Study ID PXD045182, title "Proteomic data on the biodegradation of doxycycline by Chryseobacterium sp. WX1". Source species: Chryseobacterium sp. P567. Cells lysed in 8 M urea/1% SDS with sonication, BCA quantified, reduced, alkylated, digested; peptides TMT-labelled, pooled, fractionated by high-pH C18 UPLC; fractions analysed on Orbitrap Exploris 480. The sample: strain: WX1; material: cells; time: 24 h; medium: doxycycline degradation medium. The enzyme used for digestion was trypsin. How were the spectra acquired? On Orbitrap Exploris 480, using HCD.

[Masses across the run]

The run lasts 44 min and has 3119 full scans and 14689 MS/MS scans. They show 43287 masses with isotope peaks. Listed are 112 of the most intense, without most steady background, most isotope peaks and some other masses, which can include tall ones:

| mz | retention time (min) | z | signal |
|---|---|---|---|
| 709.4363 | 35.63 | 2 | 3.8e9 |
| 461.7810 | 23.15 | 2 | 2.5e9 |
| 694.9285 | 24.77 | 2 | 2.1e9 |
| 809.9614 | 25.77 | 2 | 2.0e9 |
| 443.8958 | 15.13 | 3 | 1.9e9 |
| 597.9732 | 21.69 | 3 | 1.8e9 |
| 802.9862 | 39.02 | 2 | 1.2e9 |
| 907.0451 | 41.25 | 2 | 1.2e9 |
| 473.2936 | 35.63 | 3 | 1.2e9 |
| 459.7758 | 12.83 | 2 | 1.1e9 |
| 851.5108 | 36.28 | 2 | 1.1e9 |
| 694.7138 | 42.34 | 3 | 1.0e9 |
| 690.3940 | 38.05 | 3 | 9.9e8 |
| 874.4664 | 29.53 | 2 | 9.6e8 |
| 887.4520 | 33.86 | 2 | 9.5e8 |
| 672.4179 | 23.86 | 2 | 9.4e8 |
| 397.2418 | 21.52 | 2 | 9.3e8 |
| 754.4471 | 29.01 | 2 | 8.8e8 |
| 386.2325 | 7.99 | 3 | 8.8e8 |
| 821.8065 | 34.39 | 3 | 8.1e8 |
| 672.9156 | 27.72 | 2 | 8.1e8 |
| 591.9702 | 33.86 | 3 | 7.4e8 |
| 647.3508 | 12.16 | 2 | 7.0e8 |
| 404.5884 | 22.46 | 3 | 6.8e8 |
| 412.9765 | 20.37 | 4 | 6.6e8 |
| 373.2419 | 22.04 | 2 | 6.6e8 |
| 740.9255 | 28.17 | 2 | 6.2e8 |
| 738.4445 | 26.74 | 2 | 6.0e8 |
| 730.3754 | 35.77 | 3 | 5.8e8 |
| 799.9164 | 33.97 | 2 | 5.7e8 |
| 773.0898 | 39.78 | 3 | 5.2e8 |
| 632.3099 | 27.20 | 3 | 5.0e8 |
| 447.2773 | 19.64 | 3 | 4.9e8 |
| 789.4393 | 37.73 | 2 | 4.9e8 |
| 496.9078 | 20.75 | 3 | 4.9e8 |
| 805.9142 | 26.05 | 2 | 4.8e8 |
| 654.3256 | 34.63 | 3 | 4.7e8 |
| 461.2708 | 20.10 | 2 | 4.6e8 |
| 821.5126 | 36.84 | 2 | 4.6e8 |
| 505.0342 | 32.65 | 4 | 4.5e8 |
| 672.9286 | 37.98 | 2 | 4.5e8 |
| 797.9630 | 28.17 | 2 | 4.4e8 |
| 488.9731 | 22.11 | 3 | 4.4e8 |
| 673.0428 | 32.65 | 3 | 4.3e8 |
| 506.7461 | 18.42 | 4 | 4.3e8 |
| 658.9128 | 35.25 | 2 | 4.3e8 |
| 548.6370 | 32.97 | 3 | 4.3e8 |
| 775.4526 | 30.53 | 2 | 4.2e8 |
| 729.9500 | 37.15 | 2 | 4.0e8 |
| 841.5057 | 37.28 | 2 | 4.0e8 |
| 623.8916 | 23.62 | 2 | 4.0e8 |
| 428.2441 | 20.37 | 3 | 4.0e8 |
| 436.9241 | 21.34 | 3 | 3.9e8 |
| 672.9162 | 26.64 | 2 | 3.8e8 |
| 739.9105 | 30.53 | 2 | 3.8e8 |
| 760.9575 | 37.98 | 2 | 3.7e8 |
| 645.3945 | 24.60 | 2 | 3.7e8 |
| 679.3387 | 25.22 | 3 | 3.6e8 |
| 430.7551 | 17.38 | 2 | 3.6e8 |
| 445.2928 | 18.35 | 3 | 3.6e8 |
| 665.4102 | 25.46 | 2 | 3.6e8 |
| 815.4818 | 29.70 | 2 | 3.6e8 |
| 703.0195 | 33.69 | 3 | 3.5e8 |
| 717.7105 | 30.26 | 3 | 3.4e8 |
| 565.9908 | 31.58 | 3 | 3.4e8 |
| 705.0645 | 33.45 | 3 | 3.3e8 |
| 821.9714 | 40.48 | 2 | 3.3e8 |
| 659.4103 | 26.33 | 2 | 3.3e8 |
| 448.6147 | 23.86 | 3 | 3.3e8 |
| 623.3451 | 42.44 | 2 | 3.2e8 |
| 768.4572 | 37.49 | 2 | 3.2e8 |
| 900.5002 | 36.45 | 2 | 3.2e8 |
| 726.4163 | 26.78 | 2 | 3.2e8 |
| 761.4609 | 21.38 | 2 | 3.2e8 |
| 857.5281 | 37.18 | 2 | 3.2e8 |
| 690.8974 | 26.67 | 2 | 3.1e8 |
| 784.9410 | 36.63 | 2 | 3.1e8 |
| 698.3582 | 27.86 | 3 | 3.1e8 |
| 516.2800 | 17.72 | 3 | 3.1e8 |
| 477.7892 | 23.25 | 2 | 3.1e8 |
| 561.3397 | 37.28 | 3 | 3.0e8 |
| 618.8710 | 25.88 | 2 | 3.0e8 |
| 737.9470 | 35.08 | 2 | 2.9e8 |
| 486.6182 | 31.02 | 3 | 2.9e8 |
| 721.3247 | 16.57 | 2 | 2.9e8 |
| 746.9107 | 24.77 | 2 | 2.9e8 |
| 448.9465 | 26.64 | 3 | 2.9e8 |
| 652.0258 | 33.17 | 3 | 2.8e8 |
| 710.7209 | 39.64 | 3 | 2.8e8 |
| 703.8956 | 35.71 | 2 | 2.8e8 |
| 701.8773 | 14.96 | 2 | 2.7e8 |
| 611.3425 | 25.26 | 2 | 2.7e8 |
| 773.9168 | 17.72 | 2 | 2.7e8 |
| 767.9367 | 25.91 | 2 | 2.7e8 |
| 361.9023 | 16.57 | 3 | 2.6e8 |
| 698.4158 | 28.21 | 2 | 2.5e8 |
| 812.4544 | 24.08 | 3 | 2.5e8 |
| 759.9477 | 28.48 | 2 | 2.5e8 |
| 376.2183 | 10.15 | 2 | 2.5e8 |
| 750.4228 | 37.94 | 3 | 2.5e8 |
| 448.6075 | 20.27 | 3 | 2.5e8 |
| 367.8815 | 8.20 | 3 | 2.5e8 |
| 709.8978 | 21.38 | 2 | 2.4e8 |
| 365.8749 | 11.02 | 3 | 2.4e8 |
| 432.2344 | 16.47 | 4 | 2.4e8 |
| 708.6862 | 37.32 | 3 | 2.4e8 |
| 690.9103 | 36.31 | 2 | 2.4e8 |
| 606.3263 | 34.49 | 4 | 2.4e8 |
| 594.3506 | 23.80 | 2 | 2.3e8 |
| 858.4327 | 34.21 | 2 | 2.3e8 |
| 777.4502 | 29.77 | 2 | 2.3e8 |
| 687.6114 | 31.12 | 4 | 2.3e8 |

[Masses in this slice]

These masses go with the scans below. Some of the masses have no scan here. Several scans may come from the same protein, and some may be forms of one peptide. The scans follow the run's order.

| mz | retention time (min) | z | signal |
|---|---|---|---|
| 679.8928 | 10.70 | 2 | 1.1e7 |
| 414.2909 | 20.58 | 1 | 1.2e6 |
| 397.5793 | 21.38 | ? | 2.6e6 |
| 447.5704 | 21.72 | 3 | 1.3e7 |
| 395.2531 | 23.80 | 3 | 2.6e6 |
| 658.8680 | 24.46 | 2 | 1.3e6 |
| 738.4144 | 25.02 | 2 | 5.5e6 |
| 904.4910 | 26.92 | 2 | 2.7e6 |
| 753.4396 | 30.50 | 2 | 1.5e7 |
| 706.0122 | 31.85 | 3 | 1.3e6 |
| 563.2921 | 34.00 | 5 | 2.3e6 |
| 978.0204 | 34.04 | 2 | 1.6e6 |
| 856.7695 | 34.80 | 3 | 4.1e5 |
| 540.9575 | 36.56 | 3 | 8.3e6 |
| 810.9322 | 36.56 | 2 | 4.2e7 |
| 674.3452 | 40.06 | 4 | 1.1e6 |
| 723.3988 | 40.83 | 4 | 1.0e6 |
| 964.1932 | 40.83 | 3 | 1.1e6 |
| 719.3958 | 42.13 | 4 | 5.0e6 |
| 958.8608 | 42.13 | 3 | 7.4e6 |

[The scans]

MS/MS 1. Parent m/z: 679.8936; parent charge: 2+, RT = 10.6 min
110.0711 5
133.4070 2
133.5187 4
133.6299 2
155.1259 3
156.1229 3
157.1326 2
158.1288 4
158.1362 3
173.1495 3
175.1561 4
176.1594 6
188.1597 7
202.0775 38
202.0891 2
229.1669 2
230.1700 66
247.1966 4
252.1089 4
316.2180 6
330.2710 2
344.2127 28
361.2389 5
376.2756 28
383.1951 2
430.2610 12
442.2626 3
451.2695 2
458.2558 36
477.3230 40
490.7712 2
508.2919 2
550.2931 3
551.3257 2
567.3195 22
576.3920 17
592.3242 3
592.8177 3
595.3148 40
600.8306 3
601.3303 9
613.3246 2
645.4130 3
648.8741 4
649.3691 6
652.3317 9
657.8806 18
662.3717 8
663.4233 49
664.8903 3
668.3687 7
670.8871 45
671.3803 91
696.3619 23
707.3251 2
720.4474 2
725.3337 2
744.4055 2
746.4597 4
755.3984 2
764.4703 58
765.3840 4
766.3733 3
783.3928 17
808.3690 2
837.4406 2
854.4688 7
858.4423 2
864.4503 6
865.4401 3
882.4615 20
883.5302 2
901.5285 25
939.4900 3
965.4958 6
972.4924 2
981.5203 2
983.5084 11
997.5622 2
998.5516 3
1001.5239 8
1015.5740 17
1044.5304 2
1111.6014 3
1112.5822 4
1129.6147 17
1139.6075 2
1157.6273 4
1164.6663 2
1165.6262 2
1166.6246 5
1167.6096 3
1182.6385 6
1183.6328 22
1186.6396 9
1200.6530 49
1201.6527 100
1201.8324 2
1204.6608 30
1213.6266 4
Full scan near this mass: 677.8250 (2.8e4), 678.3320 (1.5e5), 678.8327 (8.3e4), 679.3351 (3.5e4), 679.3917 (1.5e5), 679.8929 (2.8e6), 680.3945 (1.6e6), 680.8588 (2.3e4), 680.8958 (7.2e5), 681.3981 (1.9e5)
Shortlist:
1. [+229.1629]-NNHTSVTK[+229.1629]: very high, 99%
Protein: ATP-dependent zinc metalloprotease FtsH (hflB, A0A411DRB5, Chryseobacterium indologenes)
Peak labels: 110.0711 = immonium H | 230.1700 = cleaved tag | 252.1089 = NH internal | 316.2180 = a1 | 344.2127 = b1 | 376.2756 = y1 | 383.1951 = b5-H2O²⁺ | 430.2610 = a2 | 442.2626 = y6-H2O²⁺ | 451.2695 = y6²⁺ | 458.2558 = b2 | 477.3230 = y2 | 508.2919 = y7²⁺ | 567.3195 = a3 | 576.3920 = y3 | 595.3148 = b3 | 645.4130 = y4-H2O | 663.4233 = y4 | 668.3687 = a4 | 670.8871 = precursor-H2O²⁺ | 671.3803 = precursor-NH3²⁺ | 696.3619 = b4 | 746.4597 = y5-H2O | 755.3984 = a5 | 764.4703 = y5 | 765.3840 = b5-H2O | 766.3733 = b5-NH3 | 783.3928 = b5 | 854.4688 = a6 | 864.4503 = b6-H2O | 865.4401 = b6-NH3 | 882.4615 = b6 | 901.5285 = y6 | 965.4958 = b7-H2O | 983.5084 = b7 | 997.5622 = y7-H2O | 998.5516 = y7-NH3 | 1015.5740 = y7

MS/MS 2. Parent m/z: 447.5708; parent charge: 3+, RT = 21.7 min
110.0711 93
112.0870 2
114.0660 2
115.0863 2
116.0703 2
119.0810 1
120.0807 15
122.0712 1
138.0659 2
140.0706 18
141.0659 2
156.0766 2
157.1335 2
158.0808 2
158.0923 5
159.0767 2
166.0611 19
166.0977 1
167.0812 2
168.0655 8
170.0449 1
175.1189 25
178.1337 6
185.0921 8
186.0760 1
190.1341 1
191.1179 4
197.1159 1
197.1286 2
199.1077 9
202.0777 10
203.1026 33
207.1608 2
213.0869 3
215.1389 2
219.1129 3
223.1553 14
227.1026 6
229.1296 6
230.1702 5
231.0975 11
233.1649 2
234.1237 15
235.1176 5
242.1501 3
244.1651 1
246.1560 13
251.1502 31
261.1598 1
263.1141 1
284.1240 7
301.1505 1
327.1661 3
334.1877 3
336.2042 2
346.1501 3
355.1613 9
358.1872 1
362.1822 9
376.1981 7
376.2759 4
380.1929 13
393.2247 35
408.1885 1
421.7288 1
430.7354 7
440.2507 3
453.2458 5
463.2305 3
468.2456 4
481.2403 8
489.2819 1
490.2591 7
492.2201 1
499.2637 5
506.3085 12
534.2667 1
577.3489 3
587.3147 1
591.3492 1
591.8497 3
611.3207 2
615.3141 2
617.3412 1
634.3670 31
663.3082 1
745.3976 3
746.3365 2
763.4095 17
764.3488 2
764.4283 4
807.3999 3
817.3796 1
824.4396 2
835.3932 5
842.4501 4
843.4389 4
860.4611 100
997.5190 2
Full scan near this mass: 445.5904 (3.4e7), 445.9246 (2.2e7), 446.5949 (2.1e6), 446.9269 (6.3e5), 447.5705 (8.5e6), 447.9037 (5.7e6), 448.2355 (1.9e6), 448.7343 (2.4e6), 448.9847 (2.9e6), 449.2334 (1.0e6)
Shortlist:
1. TELHPEGAIFAR: very high, 99%
Protein: Dipeptidase (EU348_02590, A0A411DI90, Chryseobacterium indologenes)
Peak labels: 110.0711 = immonium H | 112.0870 = immonium R-NH3 | 120.0807 = immonium F | 158.0923 = y1-NH3 | 175.1189 = y1 | 191.1179 = FA-CO internal | 197.1159 = y3²⁺ | 199.1077 = PE-CO internal | 203.1026 = a2 | 213.0869 = b2-H2O | 219.1129 = FA internal | 223.1553 = LH-CO internal | 227.1026 = PE internal | 229.1296 = y2-NH3 | 231.0975 = b2 | 233.1649 = IF-CO internal | 235.1176 = HP internal | 242.1501 = GAI internal | 246.1560 = y2 | 251.1502 = LH internal | 261.1598 = IF internal | 284.1240 = PEG internal | 355.1613 = PEGA internal | 362.1822 = ELH-H2O internal | 376.1981 = y3-NH3 | 380.1929 = ELH internal | 393.2247 = y3 | 421.7288 = y8-H2O²⁺ | 430.7354 = y8²⁺ | 453.2458 = a4 | 463.2305 = b4-H2O | 468.2456 = PEGAI internal | 481.2403 = b4 | 489.2819 = y4-NH3 | 490.2591 = y9-H2O²⁺ | 499.2637 = y9²⁺ | 506.3085 = y4 | 577.3489 = y5 | 611.3207 = y11-H2O²⁺ | 615.3141 = PEGAIF internal | 617.3412 = y6-NH3 | 634.3670 = y6 | 745.3976 = y7-H2O | 763.4095 = y7 | 807.3999 = a8 | 817.3796 = b8-H2O | 835.3932 = b8 | 842.4501 = y8-H2O | 843.4389 = y8-NH3 | 860.4611 = y8 | 997.5190 = y9

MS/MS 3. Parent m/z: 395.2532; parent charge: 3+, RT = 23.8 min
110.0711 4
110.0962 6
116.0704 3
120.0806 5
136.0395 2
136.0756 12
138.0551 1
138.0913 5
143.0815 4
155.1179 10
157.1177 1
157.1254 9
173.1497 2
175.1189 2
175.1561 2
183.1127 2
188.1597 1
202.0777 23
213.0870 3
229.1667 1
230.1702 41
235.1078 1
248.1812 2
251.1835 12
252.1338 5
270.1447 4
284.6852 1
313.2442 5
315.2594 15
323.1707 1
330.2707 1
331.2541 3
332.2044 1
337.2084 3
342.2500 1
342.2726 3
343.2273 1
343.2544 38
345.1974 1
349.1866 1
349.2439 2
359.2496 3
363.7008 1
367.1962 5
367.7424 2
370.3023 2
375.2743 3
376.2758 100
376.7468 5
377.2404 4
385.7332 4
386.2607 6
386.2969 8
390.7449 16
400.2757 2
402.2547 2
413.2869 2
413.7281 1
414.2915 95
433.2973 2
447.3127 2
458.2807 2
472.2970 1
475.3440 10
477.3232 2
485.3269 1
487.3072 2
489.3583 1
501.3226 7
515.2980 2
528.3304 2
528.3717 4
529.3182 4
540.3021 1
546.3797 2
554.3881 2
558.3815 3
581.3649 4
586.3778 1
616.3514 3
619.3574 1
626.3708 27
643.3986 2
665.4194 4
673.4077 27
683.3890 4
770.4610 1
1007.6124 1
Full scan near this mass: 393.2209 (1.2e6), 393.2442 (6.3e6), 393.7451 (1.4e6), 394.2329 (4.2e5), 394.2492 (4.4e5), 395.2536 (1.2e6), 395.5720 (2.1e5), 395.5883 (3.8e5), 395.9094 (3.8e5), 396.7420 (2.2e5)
Shortlist:
1. [+229.1629]-IAPDT[-18.0106]VK[+229.1629]: high, 90%
Protein: Dipeptidase (EU348_02590, A0A411DI90, Chryseobacterium indologenes)
Peak labels: 155.1179 = T[-18.0106]V-CO internal | 183.1127 = T[-18.0106]V internal | 213.0870 = PD internal | 230.1702 = cleaved tag | 315.2594 = a1 | 337.2084 = y4²⁺ | 343.2544 = b1 | 359.2496 = y1-NH3 | 376.2758 = y1 | 385.7332 = y5²⁺ | 386.2969 = a2 | 414.2915 = b2 | 475.3440 = y2 | 558.3815 = y3 | 626.3708 = b4 | 673.4077 = y4 | 770.4610 = y5

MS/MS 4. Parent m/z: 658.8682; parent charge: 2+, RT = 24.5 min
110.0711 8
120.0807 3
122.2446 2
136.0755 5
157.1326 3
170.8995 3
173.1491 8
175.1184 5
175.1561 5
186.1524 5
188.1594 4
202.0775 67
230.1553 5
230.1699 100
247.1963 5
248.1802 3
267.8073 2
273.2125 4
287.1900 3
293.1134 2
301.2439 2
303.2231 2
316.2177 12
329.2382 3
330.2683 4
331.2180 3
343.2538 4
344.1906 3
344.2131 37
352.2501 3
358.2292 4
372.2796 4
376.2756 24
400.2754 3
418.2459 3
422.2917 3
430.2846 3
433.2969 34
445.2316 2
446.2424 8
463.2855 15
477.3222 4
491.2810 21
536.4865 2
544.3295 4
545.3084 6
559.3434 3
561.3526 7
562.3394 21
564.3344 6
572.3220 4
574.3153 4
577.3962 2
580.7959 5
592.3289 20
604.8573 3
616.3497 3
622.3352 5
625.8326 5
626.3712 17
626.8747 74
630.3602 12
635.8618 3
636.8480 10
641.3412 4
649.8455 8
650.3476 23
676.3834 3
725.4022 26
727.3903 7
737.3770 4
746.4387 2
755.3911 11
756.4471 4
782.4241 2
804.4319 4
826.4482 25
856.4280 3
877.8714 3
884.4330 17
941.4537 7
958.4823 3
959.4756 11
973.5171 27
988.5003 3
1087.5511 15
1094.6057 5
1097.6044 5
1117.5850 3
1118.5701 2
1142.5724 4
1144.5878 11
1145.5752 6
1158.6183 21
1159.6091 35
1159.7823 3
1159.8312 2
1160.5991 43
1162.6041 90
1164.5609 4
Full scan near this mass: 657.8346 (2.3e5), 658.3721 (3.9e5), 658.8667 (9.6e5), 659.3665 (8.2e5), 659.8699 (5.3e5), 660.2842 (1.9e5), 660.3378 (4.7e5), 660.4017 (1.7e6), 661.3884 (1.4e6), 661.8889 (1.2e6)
Shortlist:
1. [+229.1629]-NFTYEGK[+229.1629]: very high, 99%
Protein: Aminopeptidase (EU348_10080, A0A411DMC9, Chryseobacterium indologenes)
Peak labels: 120.0807 = immonium F | 136.0755 = immonium Y | 230.1699 = cleaved tag | 316.2177 = a1 | 344.2131 = b1 | 376.2756 = y1 | 433.2969 = y2 | 463.2855 = a2 | 491.2810 = b2 | 544.3295 = y3-H2O | 545.3084 = y3-NH3 | 562.3394 = y3 | 564.3344 = a3 | 574.3153 = b3-H2O | 592.3289 = b3 | 650.3476 = precursor-NH3²⁺ | 725.4022 = y4 | 737.3770 = b4-H2O | 755.3911 = b4 | 826.4482 = y5 | 884.4330 = b5 | 941.4537 = b6 | 973.5171 = y6

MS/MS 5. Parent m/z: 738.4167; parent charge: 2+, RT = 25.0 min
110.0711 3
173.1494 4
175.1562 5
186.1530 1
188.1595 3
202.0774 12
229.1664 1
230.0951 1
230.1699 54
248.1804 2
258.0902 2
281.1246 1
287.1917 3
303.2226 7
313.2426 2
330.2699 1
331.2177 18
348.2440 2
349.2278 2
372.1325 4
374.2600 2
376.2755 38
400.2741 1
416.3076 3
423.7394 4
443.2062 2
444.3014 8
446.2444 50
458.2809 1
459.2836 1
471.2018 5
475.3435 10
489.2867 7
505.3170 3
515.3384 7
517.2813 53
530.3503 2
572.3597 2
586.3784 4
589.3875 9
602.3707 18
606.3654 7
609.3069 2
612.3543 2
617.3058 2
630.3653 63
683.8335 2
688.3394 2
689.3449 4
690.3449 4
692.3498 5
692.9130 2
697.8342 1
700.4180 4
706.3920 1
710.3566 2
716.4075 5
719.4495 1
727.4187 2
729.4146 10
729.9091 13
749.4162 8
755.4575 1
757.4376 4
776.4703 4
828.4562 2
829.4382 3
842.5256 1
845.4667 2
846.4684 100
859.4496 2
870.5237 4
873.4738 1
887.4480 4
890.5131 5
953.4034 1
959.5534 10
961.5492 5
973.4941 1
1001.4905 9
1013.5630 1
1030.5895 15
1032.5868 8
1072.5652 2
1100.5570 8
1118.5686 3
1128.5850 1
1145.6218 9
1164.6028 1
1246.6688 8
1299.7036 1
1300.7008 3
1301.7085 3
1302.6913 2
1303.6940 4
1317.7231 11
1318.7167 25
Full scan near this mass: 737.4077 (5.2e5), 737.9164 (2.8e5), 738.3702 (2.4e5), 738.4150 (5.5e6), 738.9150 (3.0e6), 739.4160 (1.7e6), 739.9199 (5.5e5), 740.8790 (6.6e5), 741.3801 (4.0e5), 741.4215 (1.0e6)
Shortlist:
1. [+229.1629]-TN[+0.9840]ALPC[+57.0215]NVK[+229.1629]: very high, 99%
Protein: Dipeptidase (EU348_02590, A0A411DI90, Chryseobacterium indologenes)
Peak labels: 230.0951 = PC[+57.0215]-CO internal | 230.1699 = cleaved tag | 258.0902 = PC[+57.0215] internal | 303.2226 = a1 | 331.2177 = b1 | 372.1325 = PC[+57.0215]N internal | 376.2755 = y1 | 423.7394 = y5²⁺ | 446.2444 = b2 | 471.2018 = PC[+57.0215]NV internal | 475.3435 = y2 | 489.2867 = a3 | 517.2813 = b3 | 572.3597 = y3-NH3 | 589.3875 = y3 | 602.3707 = a4 | 612.3543 = b4-H2O | 630.3653 = b4 | 727.4187 = b5 | 729.4146 = precursor-H2O²⁺ | 729.9091 = precursor-NH3²⁺ | 749.4162 = y4 | 829.4382 = y5-NH3 | 846.4684 = y5 | 859.4496 = a6 | 887.4480 = b6 | 959.5534 = y6 | 973.4941 = a7 | 1001.4905 = b7 | 1013.5630 = y7-NH3 | 1030.5895 = y7 | 1072.5652 = a8 | 1100.5570 = b8 | 1128.5850 = y8-NH3 | 1145.6218 = y8

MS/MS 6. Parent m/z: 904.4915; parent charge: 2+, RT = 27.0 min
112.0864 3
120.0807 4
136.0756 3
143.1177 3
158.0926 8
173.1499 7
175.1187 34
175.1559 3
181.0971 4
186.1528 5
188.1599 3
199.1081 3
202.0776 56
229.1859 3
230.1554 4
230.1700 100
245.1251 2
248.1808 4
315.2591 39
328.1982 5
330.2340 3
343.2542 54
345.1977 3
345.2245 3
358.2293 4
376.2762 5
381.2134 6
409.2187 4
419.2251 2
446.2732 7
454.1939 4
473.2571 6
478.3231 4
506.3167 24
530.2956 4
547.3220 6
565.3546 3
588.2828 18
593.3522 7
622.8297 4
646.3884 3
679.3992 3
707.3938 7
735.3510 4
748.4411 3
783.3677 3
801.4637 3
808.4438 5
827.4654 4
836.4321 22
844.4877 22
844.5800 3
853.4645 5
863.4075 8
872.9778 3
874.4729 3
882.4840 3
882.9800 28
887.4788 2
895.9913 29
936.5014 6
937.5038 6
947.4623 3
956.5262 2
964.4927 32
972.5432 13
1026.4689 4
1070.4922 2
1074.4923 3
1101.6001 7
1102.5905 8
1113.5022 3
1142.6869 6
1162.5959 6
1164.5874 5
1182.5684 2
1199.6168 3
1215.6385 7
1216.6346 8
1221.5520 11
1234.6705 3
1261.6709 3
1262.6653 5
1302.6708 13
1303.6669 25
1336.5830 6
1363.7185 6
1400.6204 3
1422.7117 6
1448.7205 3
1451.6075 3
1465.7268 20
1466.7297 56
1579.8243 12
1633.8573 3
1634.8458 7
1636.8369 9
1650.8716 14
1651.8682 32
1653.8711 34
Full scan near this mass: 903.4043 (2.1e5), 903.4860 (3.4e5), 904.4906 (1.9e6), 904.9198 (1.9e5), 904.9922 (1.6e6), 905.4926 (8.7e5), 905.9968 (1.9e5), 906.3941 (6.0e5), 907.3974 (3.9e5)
Shortlist:
1. [+229.1629]-IYSNEQPTVTTGLR: very high, 99%
Protein: Dipeptidase (EU348_02590, A0A411DI90, Chryseobacterium indologenes)
Peak labels: 112.0864 = immonium R-NH3 | 136.0756 = immonium Y | 158.0926 = y1-NH3 | 175.1187 = y1 | 230.1700 = cleaved tag | 315.2591 = a1 | 328.1982 = y3-NH3 | 343.2542 = b1 | 345.2245 = y3 | 446.2732 = y4 | 478.3231 = a2 | 506.3167 = b2 | 530.2956 = y5-NH3 | 547.3220 = y5 | 565.3546 = a3 | 593.3522 = b3 | 646.3884 = y6 | 679.3992 = a4 | 707.3938 = b4 | 808.4438 = a5 | 827.4654 = y8-NH3 | 836.4321 = b5 | 844.4877 = y8 | 936.5014 = a6 | 937.5038 = a6+i | 947.4623 = b6-NH3 | 964.4927 = b6 | 972.5432 = y9 | 1101.6001 = y10 | 1162.5959 = b8 | 1215.6385 = y11 | 1216.6346 = y11+i | 1261.6709 = b9 | 1262.6653 = b9+i | 1302.6708 = y12 | 1448.7205 = y13-NH3 | 1465.7268 = y13 | 1633.8573 = b13

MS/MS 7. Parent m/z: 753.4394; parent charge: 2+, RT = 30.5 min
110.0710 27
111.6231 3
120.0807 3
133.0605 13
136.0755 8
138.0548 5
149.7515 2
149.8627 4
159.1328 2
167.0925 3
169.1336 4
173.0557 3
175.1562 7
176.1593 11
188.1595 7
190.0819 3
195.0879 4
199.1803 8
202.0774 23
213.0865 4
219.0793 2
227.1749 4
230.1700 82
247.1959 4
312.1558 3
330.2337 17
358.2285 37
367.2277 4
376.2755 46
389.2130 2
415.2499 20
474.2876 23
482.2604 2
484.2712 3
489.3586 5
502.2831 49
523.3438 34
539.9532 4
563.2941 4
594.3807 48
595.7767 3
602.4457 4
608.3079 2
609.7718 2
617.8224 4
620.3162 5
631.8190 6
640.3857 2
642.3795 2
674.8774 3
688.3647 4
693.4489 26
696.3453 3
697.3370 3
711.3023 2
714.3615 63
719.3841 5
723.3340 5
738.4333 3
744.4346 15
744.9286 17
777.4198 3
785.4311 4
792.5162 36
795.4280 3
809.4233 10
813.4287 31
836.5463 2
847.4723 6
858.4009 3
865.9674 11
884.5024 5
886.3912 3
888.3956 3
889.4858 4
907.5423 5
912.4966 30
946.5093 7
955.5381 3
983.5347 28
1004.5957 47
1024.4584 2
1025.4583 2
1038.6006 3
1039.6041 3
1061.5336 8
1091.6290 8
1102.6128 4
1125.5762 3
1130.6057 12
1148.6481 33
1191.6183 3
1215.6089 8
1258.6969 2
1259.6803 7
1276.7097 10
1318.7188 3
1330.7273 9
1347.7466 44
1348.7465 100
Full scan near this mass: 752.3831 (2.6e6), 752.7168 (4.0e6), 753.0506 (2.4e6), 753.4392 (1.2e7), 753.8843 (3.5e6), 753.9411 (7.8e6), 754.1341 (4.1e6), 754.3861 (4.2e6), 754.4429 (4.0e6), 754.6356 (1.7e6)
Shortlist:
1. [+229.1629]-QGSPDVVAFK[+229.1629]: very high, 99%
Protein: Uncharacterized protein (EG352_12295, A0AAD1DW29, Chryseobacterium indologenes)
Peak labels: 120.0807 = immonium F | 213.0865 = PD internal | 230.1700 = cleaved tag | 312.1558 = PDV internal | 330.2337 = a1 | 358.2285 = b1 | 376.2755 = y1 | 415.2499 = b2 | 474.2876 = a3 | 482.2604 = PDVVA internal | 484.2712 = b3-H2O | 502.2831 = b3 | 523.3438 = y2 | 594.3807 = y3 | 693.4489 = y4 | 696.3453 = b5-H2O | 697.3370 = b5-NH3 | 714.3615 = b5 | 744.4346 = precursor-H2O²⁺ | 744.9286 = precursor-NH3²⁺ | 785.4311 = a6 | 792.5162 = y5 | 813.4287 = b6 | 884.5024 = a7 | 907.5423 = y6 | 912.4966 = b7 | 955.5381 = a8 | 983.5347 = b8 | 1004.5957 = y7 | 1091.6290 = y8 | 1102.6128 = a9 | 1130.6057 = b9 | 1148.6481 = y9

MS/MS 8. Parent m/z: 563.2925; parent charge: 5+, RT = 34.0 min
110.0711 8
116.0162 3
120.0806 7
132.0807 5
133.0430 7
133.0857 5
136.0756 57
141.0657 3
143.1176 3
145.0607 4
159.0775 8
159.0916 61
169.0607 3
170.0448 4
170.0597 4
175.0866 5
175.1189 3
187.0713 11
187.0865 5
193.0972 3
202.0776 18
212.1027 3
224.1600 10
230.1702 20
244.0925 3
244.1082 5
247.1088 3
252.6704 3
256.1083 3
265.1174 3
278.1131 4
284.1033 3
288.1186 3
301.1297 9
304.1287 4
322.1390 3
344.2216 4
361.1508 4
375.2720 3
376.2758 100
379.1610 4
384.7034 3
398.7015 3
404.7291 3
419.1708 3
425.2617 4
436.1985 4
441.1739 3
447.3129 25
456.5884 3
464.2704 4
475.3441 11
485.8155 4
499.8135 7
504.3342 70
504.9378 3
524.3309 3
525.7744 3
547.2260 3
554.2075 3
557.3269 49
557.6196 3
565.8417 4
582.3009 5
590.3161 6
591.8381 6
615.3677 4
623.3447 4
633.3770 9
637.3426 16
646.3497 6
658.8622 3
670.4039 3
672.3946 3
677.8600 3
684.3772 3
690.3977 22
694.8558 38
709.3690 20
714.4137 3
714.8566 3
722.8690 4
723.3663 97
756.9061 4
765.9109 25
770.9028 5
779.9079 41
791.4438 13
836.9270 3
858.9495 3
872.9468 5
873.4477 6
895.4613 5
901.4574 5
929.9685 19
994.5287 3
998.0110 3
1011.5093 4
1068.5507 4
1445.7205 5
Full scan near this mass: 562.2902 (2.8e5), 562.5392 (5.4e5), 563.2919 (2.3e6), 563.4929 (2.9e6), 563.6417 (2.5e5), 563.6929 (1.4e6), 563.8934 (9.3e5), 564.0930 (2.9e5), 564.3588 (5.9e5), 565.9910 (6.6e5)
Shortlist:
1. [+229.1629]-TSIRPTLDC[+57.0215]N[+0.9840]GIWGGYTGEGAK[+229.1629]: very high, 99%
Protein: Dipeptidase (EU348_02590, A0A411DI90, Chryseobacterium indologenes)
Peak labels: 133.0430 = immonium C(cam) | 136.0756 = immonium Y | 141.0657 = TG-H2O internal | 159.0775 = TG internal | 159.0916 = immonium W | 169.0607 = GE-H2O internal | 187.0713 = GE internal | 224.1600 = y2²⁺ | 230.1702 = cleaved tag | 244.0925 = GEG internal | 244.1082 = WG internal | 247.1088 = YT-H2O internal | 252.6704 = y3²⁺ | 265.1174 = YT internal | 278.1131 = GGY internal | 288.1186 = TGE internal | 301.1297 = WGG internal | 304.1287 = GYT-H2O internal | 322.1390 = GYT internal | 344.2216 = b4²⁺ | 376.2758 = y1 | 379.1610 = GGYT internal | 447.3129 = y2 | 499.8135 = b7²⁺ | 504.3342 = y3 | 525.7744 = y9-H2O²⁺ | 557.3269 = b8²⁺ | 615.3677 = y4-H2O | 633.3770 = y4 | 637.3426 = b9²⁺ | 670.4039 = b4-NH3 | 690.3977 = y5 | 694.8558 = b10²⁺ | 714.8566 = b11-NH3²⁺ | 723.3663 = b11²⁺ | 770.9028 = b12-H2O²⁺ | 779.9079 = b12²⁺ | 791.4438 = y6 | 872.9468 = b13²⁺ | 873.4477 = b13²⁺+i | 901.4574 = b14²⁺ | 929.9685 = b15²⁺ | 1011.5093 = b16²⁺ | 1068.5507 = y9 | 1445.7205 = b11

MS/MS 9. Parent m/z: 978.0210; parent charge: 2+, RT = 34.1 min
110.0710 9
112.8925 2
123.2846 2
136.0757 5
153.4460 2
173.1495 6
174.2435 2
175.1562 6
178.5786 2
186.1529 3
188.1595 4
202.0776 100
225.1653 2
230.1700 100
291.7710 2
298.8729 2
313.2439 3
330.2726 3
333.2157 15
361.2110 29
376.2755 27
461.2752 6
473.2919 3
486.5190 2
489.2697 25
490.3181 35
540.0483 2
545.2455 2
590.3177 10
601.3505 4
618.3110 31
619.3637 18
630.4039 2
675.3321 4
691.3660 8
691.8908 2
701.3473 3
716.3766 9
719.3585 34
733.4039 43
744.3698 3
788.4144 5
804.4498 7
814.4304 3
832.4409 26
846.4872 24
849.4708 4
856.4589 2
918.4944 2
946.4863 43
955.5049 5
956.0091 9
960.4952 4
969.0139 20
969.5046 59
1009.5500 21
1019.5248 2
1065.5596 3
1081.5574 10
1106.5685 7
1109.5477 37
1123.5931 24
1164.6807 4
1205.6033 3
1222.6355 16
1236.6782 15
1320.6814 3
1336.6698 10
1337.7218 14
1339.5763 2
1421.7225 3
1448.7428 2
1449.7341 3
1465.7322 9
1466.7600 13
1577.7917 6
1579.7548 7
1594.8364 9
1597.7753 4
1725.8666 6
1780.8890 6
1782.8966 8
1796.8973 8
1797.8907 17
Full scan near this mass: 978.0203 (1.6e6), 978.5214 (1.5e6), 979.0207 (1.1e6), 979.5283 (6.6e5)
Shortlist:
1. [+229.1629]-MQETLNYINENK[+229.1629]: very high, 99%
Protein: a variant or close relative of Dipeptidase (EU348_02590, A0A411DI90, Chryseobacterium indologenes)
Peak labels: 136.0757 = immonium Y | 230.1700 = cleaved tag | 333.2157 = a1 | 361.2110 = b1 | 376.2755 = y1 | 461.2752 = a2 | 473.2919 = y2-NH3 | 489.2697 = b2 | 490.3181 = y2 | 590.3177 = a3 | 601.3505 = y3-H2O | 618.3110 = b3 | 619.3637 = y3 | 691.3660 = a4 | 701.3473 = b4-H2O | 716.3766 = y4-NH3 | 719.3585 = b4 | 733.4039 = y4 | 804.4498 = a5 | 814.4304 = b5-H2O | 832.4409 = b5 | 846.4872 = y5 | 918.4944 = a6 | 946.4863 = b6 | 969.0139 = precursor-H2O²⁺ | 969.5046 = precursor-NH3²⁺ | 1009.5500 = y6 | 1081.5574 = a7 | 1106.5685 = y7-NH3 | 1109.5477 = b7 | 1123.5931 = y7 | 1205.6033 = b8-NH3 | 1222.6355 = b8 | 1236.6782 = y8 | 1336.6698 = b9 | 1337.7218 = y9 | 1448.7428 = y10-H2O | 1449.7341 = y10-NH3 | 1466.7600 = y10 | 1577.7917 = y11-NH3 | 1579.7548 = b11 | 1594.8364 = y11

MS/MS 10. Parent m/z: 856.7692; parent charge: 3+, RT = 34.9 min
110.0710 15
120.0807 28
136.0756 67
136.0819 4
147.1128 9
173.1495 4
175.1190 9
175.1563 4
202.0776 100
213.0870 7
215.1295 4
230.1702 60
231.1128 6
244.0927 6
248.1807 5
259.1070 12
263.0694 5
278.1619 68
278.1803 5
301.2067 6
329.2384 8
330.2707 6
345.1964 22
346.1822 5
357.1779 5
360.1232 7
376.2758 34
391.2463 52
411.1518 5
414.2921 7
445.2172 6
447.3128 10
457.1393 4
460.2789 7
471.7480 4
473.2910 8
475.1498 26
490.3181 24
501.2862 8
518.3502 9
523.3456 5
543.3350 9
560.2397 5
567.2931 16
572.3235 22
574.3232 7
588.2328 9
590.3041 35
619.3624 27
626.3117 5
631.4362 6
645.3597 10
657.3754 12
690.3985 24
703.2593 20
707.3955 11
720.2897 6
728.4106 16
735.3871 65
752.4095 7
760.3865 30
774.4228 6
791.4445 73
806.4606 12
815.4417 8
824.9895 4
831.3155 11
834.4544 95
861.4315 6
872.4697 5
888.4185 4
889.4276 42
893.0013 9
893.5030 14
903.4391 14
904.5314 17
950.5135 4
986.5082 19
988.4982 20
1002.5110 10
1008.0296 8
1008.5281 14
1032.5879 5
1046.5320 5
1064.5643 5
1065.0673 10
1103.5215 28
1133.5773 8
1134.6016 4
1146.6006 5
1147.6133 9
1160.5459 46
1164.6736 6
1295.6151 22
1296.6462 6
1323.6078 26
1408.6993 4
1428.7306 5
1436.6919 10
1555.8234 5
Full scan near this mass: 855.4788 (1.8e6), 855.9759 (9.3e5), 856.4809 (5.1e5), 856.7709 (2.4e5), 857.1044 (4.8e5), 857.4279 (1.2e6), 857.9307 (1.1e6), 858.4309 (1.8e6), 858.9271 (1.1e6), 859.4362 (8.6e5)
Shortlist:
1. [+229.1629]-N[+0.9840]GVAYVPDM[+15.9949]DLDQITAENK[+229.1629]: very high, 99%
Protein: Aminopeptidase (EU348_10080, A0A411DMC9, Chryseobacterium indologenes)
Peak labels: 136.0756 = immonium Y | 230.1702 = cleaved tag | 345.1964 = b1 | 357.1779 = LDQ internal | 360.1232 = PDM[+15.9949] internal | 376.2758 = y1 | 473.2910 = a3 | 475.1498 = PDM[+15.9949]D internal | 490.3181 = y2 | 501.2862 = b3 | 572.3235 = b4 | 588.2328 = PDM[+15.9949]DL internal | 619.3624 = y3 | 690.3985 = y4 | 703.2593 = PDM[+15.9949]DLD internal | 707.3955 = a5 | 735.3871 = b5 | 774.4228 = y5-NH3 | 791.4445 = y5 | 806.4606 = a6 | 834.4544 = b6 | 904.5314 = y6 | 1032.5879 = y7 | 1046.5320 = b8 | 1147.6133 = y8

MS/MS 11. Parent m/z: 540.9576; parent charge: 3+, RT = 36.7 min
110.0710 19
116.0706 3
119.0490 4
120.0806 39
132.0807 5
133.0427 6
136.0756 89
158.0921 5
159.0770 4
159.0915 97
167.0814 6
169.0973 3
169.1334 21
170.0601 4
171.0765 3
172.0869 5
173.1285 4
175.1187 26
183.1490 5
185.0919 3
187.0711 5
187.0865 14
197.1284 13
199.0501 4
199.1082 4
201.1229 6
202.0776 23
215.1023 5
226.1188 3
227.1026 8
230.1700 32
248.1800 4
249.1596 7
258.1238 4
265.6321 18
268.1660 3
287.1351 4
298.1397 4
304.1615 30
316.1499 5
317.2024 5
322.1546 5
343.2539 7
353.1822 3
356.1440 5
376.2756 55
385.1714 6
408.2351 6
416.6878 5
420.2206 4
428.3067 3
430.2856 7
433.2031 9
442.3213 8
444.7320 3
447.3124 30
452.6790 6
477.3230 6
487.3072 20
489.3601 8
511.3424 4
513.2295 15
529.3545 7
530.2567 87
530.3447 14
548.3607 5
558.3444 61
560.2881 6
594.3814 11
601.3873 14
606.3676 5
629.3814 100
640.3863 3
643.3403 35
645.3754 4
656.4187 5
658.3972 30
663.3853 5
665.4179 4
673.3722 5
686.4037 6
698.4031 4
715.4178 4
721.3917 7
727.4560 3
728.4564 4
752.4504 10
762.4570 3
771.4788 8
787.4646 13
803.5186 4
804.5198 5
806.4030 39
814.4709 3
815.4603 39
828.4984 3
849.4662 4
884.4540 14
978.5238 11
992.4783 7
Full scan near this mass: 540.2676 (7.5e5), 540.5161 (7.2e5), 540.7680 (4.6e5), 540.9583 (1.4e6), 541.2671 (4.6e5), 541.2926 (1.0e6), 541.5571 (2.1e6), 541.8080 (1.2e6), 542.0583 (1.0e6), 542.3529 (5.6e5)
Shortlist:
1. [+229.1629]-SLGAAWYLPEER: very high, 99%
Protein: ATP-dependent zinc metalloprotease FtsH (hflB, A0A411DRB5, Chryseobacterium indologenes)
Peak labels: 136.0756 = immonium Y | 158.0921 = y1-NH3 | 159.0915 = immonium W | 175.1187 = y1 | 199.1082 = PE-CO internal | 227.1026 = PE internal | 230.1700 = cleaved tag | 258.1238 = AW internal | 265.6321 = y4²⁺ | 287.1351 = y2-NH3 | 304.1615 = y2 | 317.2024 = b1 | 356.1440 = PEE internal | 430.2856 = b2 | 433.2031 = y3 | 487.3072 = b3 | 513.2295 = y4-NH3 | 530.2567 = y4 | 558.3444 = b4 | 560.2881 = WYLP internal | 601.3873 = a5 | 629.3814 = b5 | 643.3403 = y5 | 787.4646 = a6 | 806.4030 = y6 | 815.4603 = b6 | 978.5238 = b7 | 992.4783 = y7

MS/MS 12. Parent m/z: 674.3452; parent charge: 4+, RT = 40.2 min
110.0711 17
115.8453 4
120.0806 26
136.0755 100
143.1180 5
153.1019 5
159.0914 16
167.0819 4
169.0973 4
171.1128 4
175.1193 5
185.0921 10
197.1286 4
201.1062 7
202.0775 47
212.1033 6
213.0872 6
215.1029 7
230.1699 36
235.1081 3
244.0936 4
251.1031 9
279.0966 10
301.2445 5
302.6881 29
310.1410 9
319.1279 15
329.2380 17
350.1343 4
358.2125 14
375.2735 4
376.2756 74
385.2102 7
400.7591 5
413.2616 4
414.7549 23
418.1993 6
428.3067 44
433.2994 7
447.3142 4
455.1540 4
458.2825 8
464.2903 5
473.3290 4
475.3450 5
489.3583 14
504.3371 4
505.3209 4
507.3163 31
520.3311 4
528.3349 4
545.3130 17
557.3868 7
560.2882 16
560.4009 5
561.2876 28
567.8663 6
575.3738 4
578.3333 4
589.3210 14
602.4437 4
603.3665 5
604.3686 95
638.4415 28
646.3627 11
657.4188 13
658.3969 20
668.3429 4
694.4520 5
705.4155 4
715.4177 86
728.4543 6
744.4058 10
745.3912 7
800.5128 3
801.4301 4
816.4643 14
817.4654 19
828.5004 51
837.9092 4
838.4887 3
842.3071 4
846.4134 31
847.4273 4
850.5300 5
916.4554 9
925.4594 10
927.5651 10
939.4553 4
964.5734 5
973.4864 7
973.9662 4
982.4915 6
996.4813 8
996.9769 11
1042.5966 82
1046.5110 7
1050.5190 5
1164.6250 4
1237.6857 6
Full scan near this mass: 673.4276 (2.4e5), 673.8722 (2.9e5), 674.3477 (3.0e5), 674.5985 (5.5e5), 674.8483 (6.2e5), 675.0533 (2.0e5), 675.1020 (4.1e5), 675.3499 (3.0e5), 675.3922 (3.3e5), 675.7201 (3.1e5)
Shortlist:
1. [+229.1629]-VVPIPDNWSHDSDWNVPMK[+229.1629]: high, 90%
Protein: Aminopeptidase (EU348_10080, A0A411DMC9, Chryseobacterium indologenes)
Peak labels: 110.0711 = immonium H | 159.0914 = immonium W | 230.1699 = cleaved tag | 301.2445 = a1 | 302.6881 = y3²⁺ | 329.2380 = b1 | 376.2756 = y1 | 428.3067 = b2 | 455.1540 = HDSD internal | 507.3163 = y2 | 604.3686 = y3 | 638.4415 = b4 | 745.3912 = b11²⁺ | 837.9092 = b13-NH3²⁺ | 846.4134 = b13²⁺ | 850.5300 = b6 | 939.4553 = b14²⁺ | 964.5734 = b7 | 996.4813 = b15²⁺ | 996.9769 = b15²⁺+i | 1237.6857 = b9

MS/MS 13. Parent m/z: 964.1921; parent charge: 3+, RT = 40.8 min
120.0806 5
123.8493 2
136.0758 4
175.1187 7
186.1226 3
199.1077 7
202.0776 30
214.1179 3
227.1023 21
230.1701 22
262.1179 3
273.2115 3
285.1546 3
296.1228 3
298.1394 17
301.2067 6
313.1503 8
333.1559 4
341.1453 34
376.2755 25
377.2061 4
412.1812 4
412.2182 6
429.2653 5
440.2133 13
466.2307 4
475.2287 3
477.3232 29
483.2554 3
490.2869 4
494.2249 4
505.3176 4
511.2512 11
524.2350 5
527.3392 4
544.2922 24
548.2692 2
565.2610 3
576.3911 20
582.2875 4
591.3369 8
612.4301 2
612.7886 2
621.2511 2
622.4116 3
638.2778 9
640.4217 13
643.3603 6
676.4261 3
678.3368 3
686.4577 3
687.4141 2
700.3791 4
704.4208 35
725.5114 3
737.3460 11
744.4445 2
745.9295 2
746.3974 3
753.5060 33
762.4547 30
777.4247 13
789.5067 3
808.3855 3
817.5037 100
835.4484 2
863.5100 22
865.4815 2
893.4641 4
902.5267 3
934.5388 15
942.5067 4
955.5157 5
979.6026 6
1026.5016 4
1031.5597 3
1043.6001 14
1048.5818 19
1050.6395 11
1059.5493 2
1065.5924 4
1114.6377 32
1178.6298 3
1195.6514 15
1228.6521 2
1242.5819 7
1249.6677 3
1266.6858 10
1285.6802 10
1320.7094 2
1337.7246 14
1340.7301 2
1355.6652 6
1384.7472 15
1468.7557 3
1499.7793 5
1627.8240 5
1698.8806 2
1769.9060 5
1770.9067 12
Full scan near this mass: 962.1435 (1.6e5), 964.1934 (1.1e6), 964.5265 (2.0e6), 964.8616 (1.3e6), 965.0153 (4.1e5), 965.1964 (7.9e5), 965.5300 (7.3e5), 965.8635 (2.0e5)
Shortlist:
1. [+229.1629]-M[+15.9949]ITIIPEAPENVAAFNATGEVTK[+229.1629]: very high, 99%
Protein: STAS/SEC14 domain-containing protein (EG352_21115, A0A4U8W1Y2, Chryseobacterium indologenes)
Peak labels: 120.0806 = immonium F | 186.1226 = NV-CO internal | 199.1077 = PE-CO internal | 214.1179 = NV internal | 227.1023 = PE internal | 230.1701 = cleaved tag | 262.1179 = FN internal | 285.1546 = NVA internal | 298.1394 = PEA internal | 333.1559 = AFN internal | 341.1453 = PEN internal | 376.2755 = y1 | 377.2061 = b1 | 412.1812 = APEN internal | 440.2133 = PENV internal | 477.3232 = y2 | 490.2869 = b2 | 511.2512 = PENVA internal | 524.2350 = PEAPE internal | 527.3392 = b3-CH4SO | 576.3911 = y3 | 582.2875 = PENVAA internal | 591.3369 = b3 | 638.2778 = PEAPEN internal | 640.4217 = b4-CH4SO | 676.4261 = a4 | 704.4208 = b4 | 744.4445 = y5-H2O | 753.5060 = b5-CH4SO | 762.4547 = y5 | 789.5067 = a5 | 817.5037 = b5 | 863.5100 = y6 | 934.5388 = y7 | 979.6026 = b7-CH4SO | 1031.5597 = y8-NH3 | 1043.6001 = b7 | 1048.5818 = y8 | 1050.6395 = b8-CH4SO | 1114.6377 = b8 | 1178.6298 = y9-NH3 | 1195.6514 = y9 | 1249.6677 = y10-NH3 | 1266.6858 = y10 | 1320.7094 = y11-NH3 | 1337.7246 = y11 | 1340.7301 = b10

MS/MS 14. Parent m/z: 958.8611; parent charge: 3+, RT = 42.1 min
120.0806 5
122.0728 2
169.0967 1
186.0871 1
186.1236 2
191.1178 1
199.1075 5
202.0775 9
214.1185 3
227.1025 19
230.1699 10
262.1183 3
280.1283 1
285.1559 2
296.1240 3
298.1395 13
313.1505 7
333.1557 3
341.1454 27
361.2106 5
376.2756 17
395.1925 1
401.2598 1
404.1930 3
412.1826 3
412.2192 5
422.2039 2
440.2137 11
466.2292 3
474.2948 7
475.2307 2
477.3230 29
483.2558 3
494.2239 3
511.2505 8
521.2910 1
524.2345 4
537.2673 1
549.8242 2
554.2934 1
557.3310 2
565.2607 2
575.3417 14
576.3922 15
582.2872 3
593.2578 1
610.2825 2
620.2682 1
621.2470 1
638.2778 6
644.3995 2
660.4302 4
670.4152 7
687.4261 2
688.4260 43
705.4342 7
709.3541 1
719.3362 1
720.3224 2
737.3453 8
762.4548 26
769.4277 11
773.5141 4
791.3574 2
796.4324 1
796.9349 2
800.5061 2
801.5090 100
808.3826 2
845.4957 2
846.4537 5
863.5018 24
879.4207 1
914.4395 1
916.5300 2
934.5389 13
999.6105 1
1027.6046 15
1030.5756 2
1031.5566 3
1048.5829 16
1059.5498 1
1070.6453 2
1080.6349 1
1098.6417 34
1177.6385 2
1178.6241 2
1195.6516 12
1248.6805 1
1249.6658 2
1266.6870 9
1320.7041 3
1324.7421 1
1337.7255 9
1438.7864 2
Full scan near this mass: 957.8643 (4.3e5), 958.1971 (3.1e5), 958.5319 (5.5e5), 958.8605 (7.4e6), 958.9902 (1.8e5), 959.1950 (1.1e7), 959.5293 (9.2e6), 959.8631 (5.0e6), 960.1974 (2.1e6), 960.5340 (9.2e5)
Relative to scan 13, the neutral mass is about 15.99 Da lighter. Recurring here: scan 13's y3, y5, y6, y7, y8, y9, y10 and y11. Shifted by that mass: that scan's b1 to 361.2106, b2 to 474.2948, b3 to 575.3417, b4 to 688.4260, b5 to 801.5090.
Shortlist:
1. [+229.1629]-MITIIPEAPENVAAFNATGEVTK[+229.1629]: very high, 99%
Protein: STAS/SEC14 domain-containing protein (EG352_21115, A0A4U8W1Y2, Chryseobacterium indologenes)
Peak labels: 120.0806 = immonium F | 169.0967 = AP internal | 186.0871 = NA internal | 186.1236 = NV-CO internal | 199.1075 = PE-CO internal | 214.1185 = NV internal | 227.1025 = PE internal | 230.1699 = cleaved tag | 262.1183 = FN internal | 280.1283 = PEA-H2O internal | 285.1559 = NVA internal | 298.1395 = PEA internal | 333.1557 = AFN internal | 341.1454 = PEN internal | 361.2106 = b1 | 376.2756 = y1 | 395.1925 = PEAP internal | 404.1930 = AAFN internal | 412.1826 = APEN internal | 440.2137 = PENV internal | 474.2948 = b2 | 477.3230 = y2 | 511.2505 = PENVA internal | 524.2345 = PEAPE internal | 557.3310 = b3-H2O | 575.3417 = b3 | 576.3922 = y3 | 582.2872 = PENVAA internal | 638.2778 = PEAPEN internal | 660.4302 = a4 | 670.4152 = b4-H2O | 687.4261 = y4-H2O | 688.4260 = b4 | 705.4342 = y4 | 762.4548 = y5 | 773.5141 = a5 | 801.5090 = b5 | 845.4957 = y6-H2O | 863.5018 = y6 | 916.5300 = y7-H2O | 934.5389 = y7 | 999.6105 = a7 | 1027.6046 = b7 | 1030.5756 = y8-H2O | 1031.5566 = y8-NH3 | 1048.5829 = y8 | 1070.6453 = a8 | 1080.6349 = b8-H2O | 1098.6417 = b8 | 1177.6385 = y9-H2O | 1178.6241 = y9-NH3 | 1195.6516 = y9 | 1248.6805 = y10-H2O | 1249.6658 = y10-NH3 | 1266.6870 = y10 | 1320.7041 = y11-NH3 | 1324.7421 = b10 | 1337.7255 = y11 | 1438.7864 = b11

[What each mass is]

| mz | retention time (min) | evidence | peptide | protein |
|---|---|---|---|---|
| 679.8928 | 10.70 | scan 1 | [+229.1629]-NNHTSVTK[+229.1629] | hflB |
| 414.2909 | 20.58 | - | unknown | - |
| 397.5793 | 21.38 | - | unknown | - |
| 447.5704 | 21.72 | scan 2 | TELHPEGAIFAR | Dipeptidase (A0A411DI90) |
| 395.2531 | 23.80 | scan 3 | [+229.1629]-IAPDT[-18.0106]VK[+229.1629] | Dipeptidase (A0A411DI90) |
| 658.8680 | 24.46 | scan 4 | [+229.1629]-NFTYEGK[+229.1629] | Aminopeptidase (A0A411DMC9) |
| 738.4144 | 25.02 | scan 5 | [+229.1629]-TN[+0.9840]ALPC[+57.0215]NVK[+229.1629] | Dipeptidase (A0A411DI90) |
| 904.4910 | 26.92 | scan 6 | [+229.1629]-IYSNEQPTVTTGLR | Dipeptidase (A0A411DI90) |
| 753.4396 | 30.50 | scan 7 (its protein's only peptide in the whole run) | [+229.1629]-QGSPDVVAFK[+229.1629] | Uncharacterized protein (A0AAD1DW29) (rests on one peptide) |
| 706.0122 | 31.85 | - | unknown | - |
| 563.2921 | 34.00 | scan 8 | [+229.1629]-TSIRPTLDC[+57.0215]N[+0.9840]GIWGGYTGEGAK[+229.1629] | Dipeptidase (A0A411DI90) |
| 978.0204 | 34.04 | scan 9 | [+229.1629]-MQETLNYINENK[+229.1629] | a variant or close relative of Dipeptidase (A0A411DI90) |
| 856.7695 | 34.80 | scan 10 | [+229.1629]-N[+0.9840]GVAYVPDM[+15.9949]DLDQITAENK[+229.1629] | Aminopeptidase (A0A411DMC9) |
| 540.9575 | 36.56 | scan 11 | [+229.1629]-SLGAAWYLPEER | hflB |
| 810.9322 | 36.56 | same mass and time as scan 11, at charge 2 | [+229.1629]-SLGAAWYLPEER | hflB |
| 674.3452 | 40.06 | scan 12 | [+229.1629]-VVPIPDNWSHDSDWNVPMK[+229.1629] | Aminopeptidase (A0A411DMC9) |
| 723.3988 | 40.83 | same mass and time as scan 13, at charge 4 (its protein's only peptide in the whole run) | [+229.1629]-M[+15.9949]ITIIPEAPENVAAFNATGEVTK[+229.1629] | STAS/SEC14 domain-containing protein (A0A4U8W1Y2) (rests on one peptide) |
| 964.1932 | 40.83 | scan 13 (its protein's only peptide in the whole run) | [+229.1629]-M[+15.9949]ITIIPEAPENVAAFNATGEVTK[+229.1629] | STAS/SEC14 domain-containing protein (A0A4U8W1Y2) (rests on one peptide) |
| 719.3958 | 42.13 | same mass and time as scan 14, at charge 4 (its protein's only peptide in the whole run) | [+229.1629]-MITIIPEAPENVAAFNATGEVTK[+229.1629] | STAS/SEC14 domain-containing protein (A0A4U8W1Y2) (rests on one peptide) |
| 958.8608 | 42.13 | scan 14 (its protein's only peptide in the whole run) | [+229.1629]-MITIIPEAPENVAAFNATGEVTK[+229.1629] | STAS/SEC14 domain-containing protein (A0A4U8W1Y2) (rests on one peptide) |

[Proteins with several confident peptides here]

- Scans 1 and 11: 2 peptides of ATP-dependent zinc metalloprotease FtsH (hflB, A0A411DRB5, Chryseobacterium indologenes). These scans cover residues 412-419 and 479-490 of its 673 residues.
- Scans 2, 3, 5, 6, 8 and 9: 6 peptides of Dipeptidase (EU348_02590, A0A411DI90, Chryseobacterium indologenes) or of its close relatives.
- Scans 4, 10 and 12: 3 peptides of Aminopeptidase (EU348_10080, A0A411DMC9, Chryseobacterium indologenes). These scans cover residues 191-197, 232-250 and 281-299 of its 400 residues.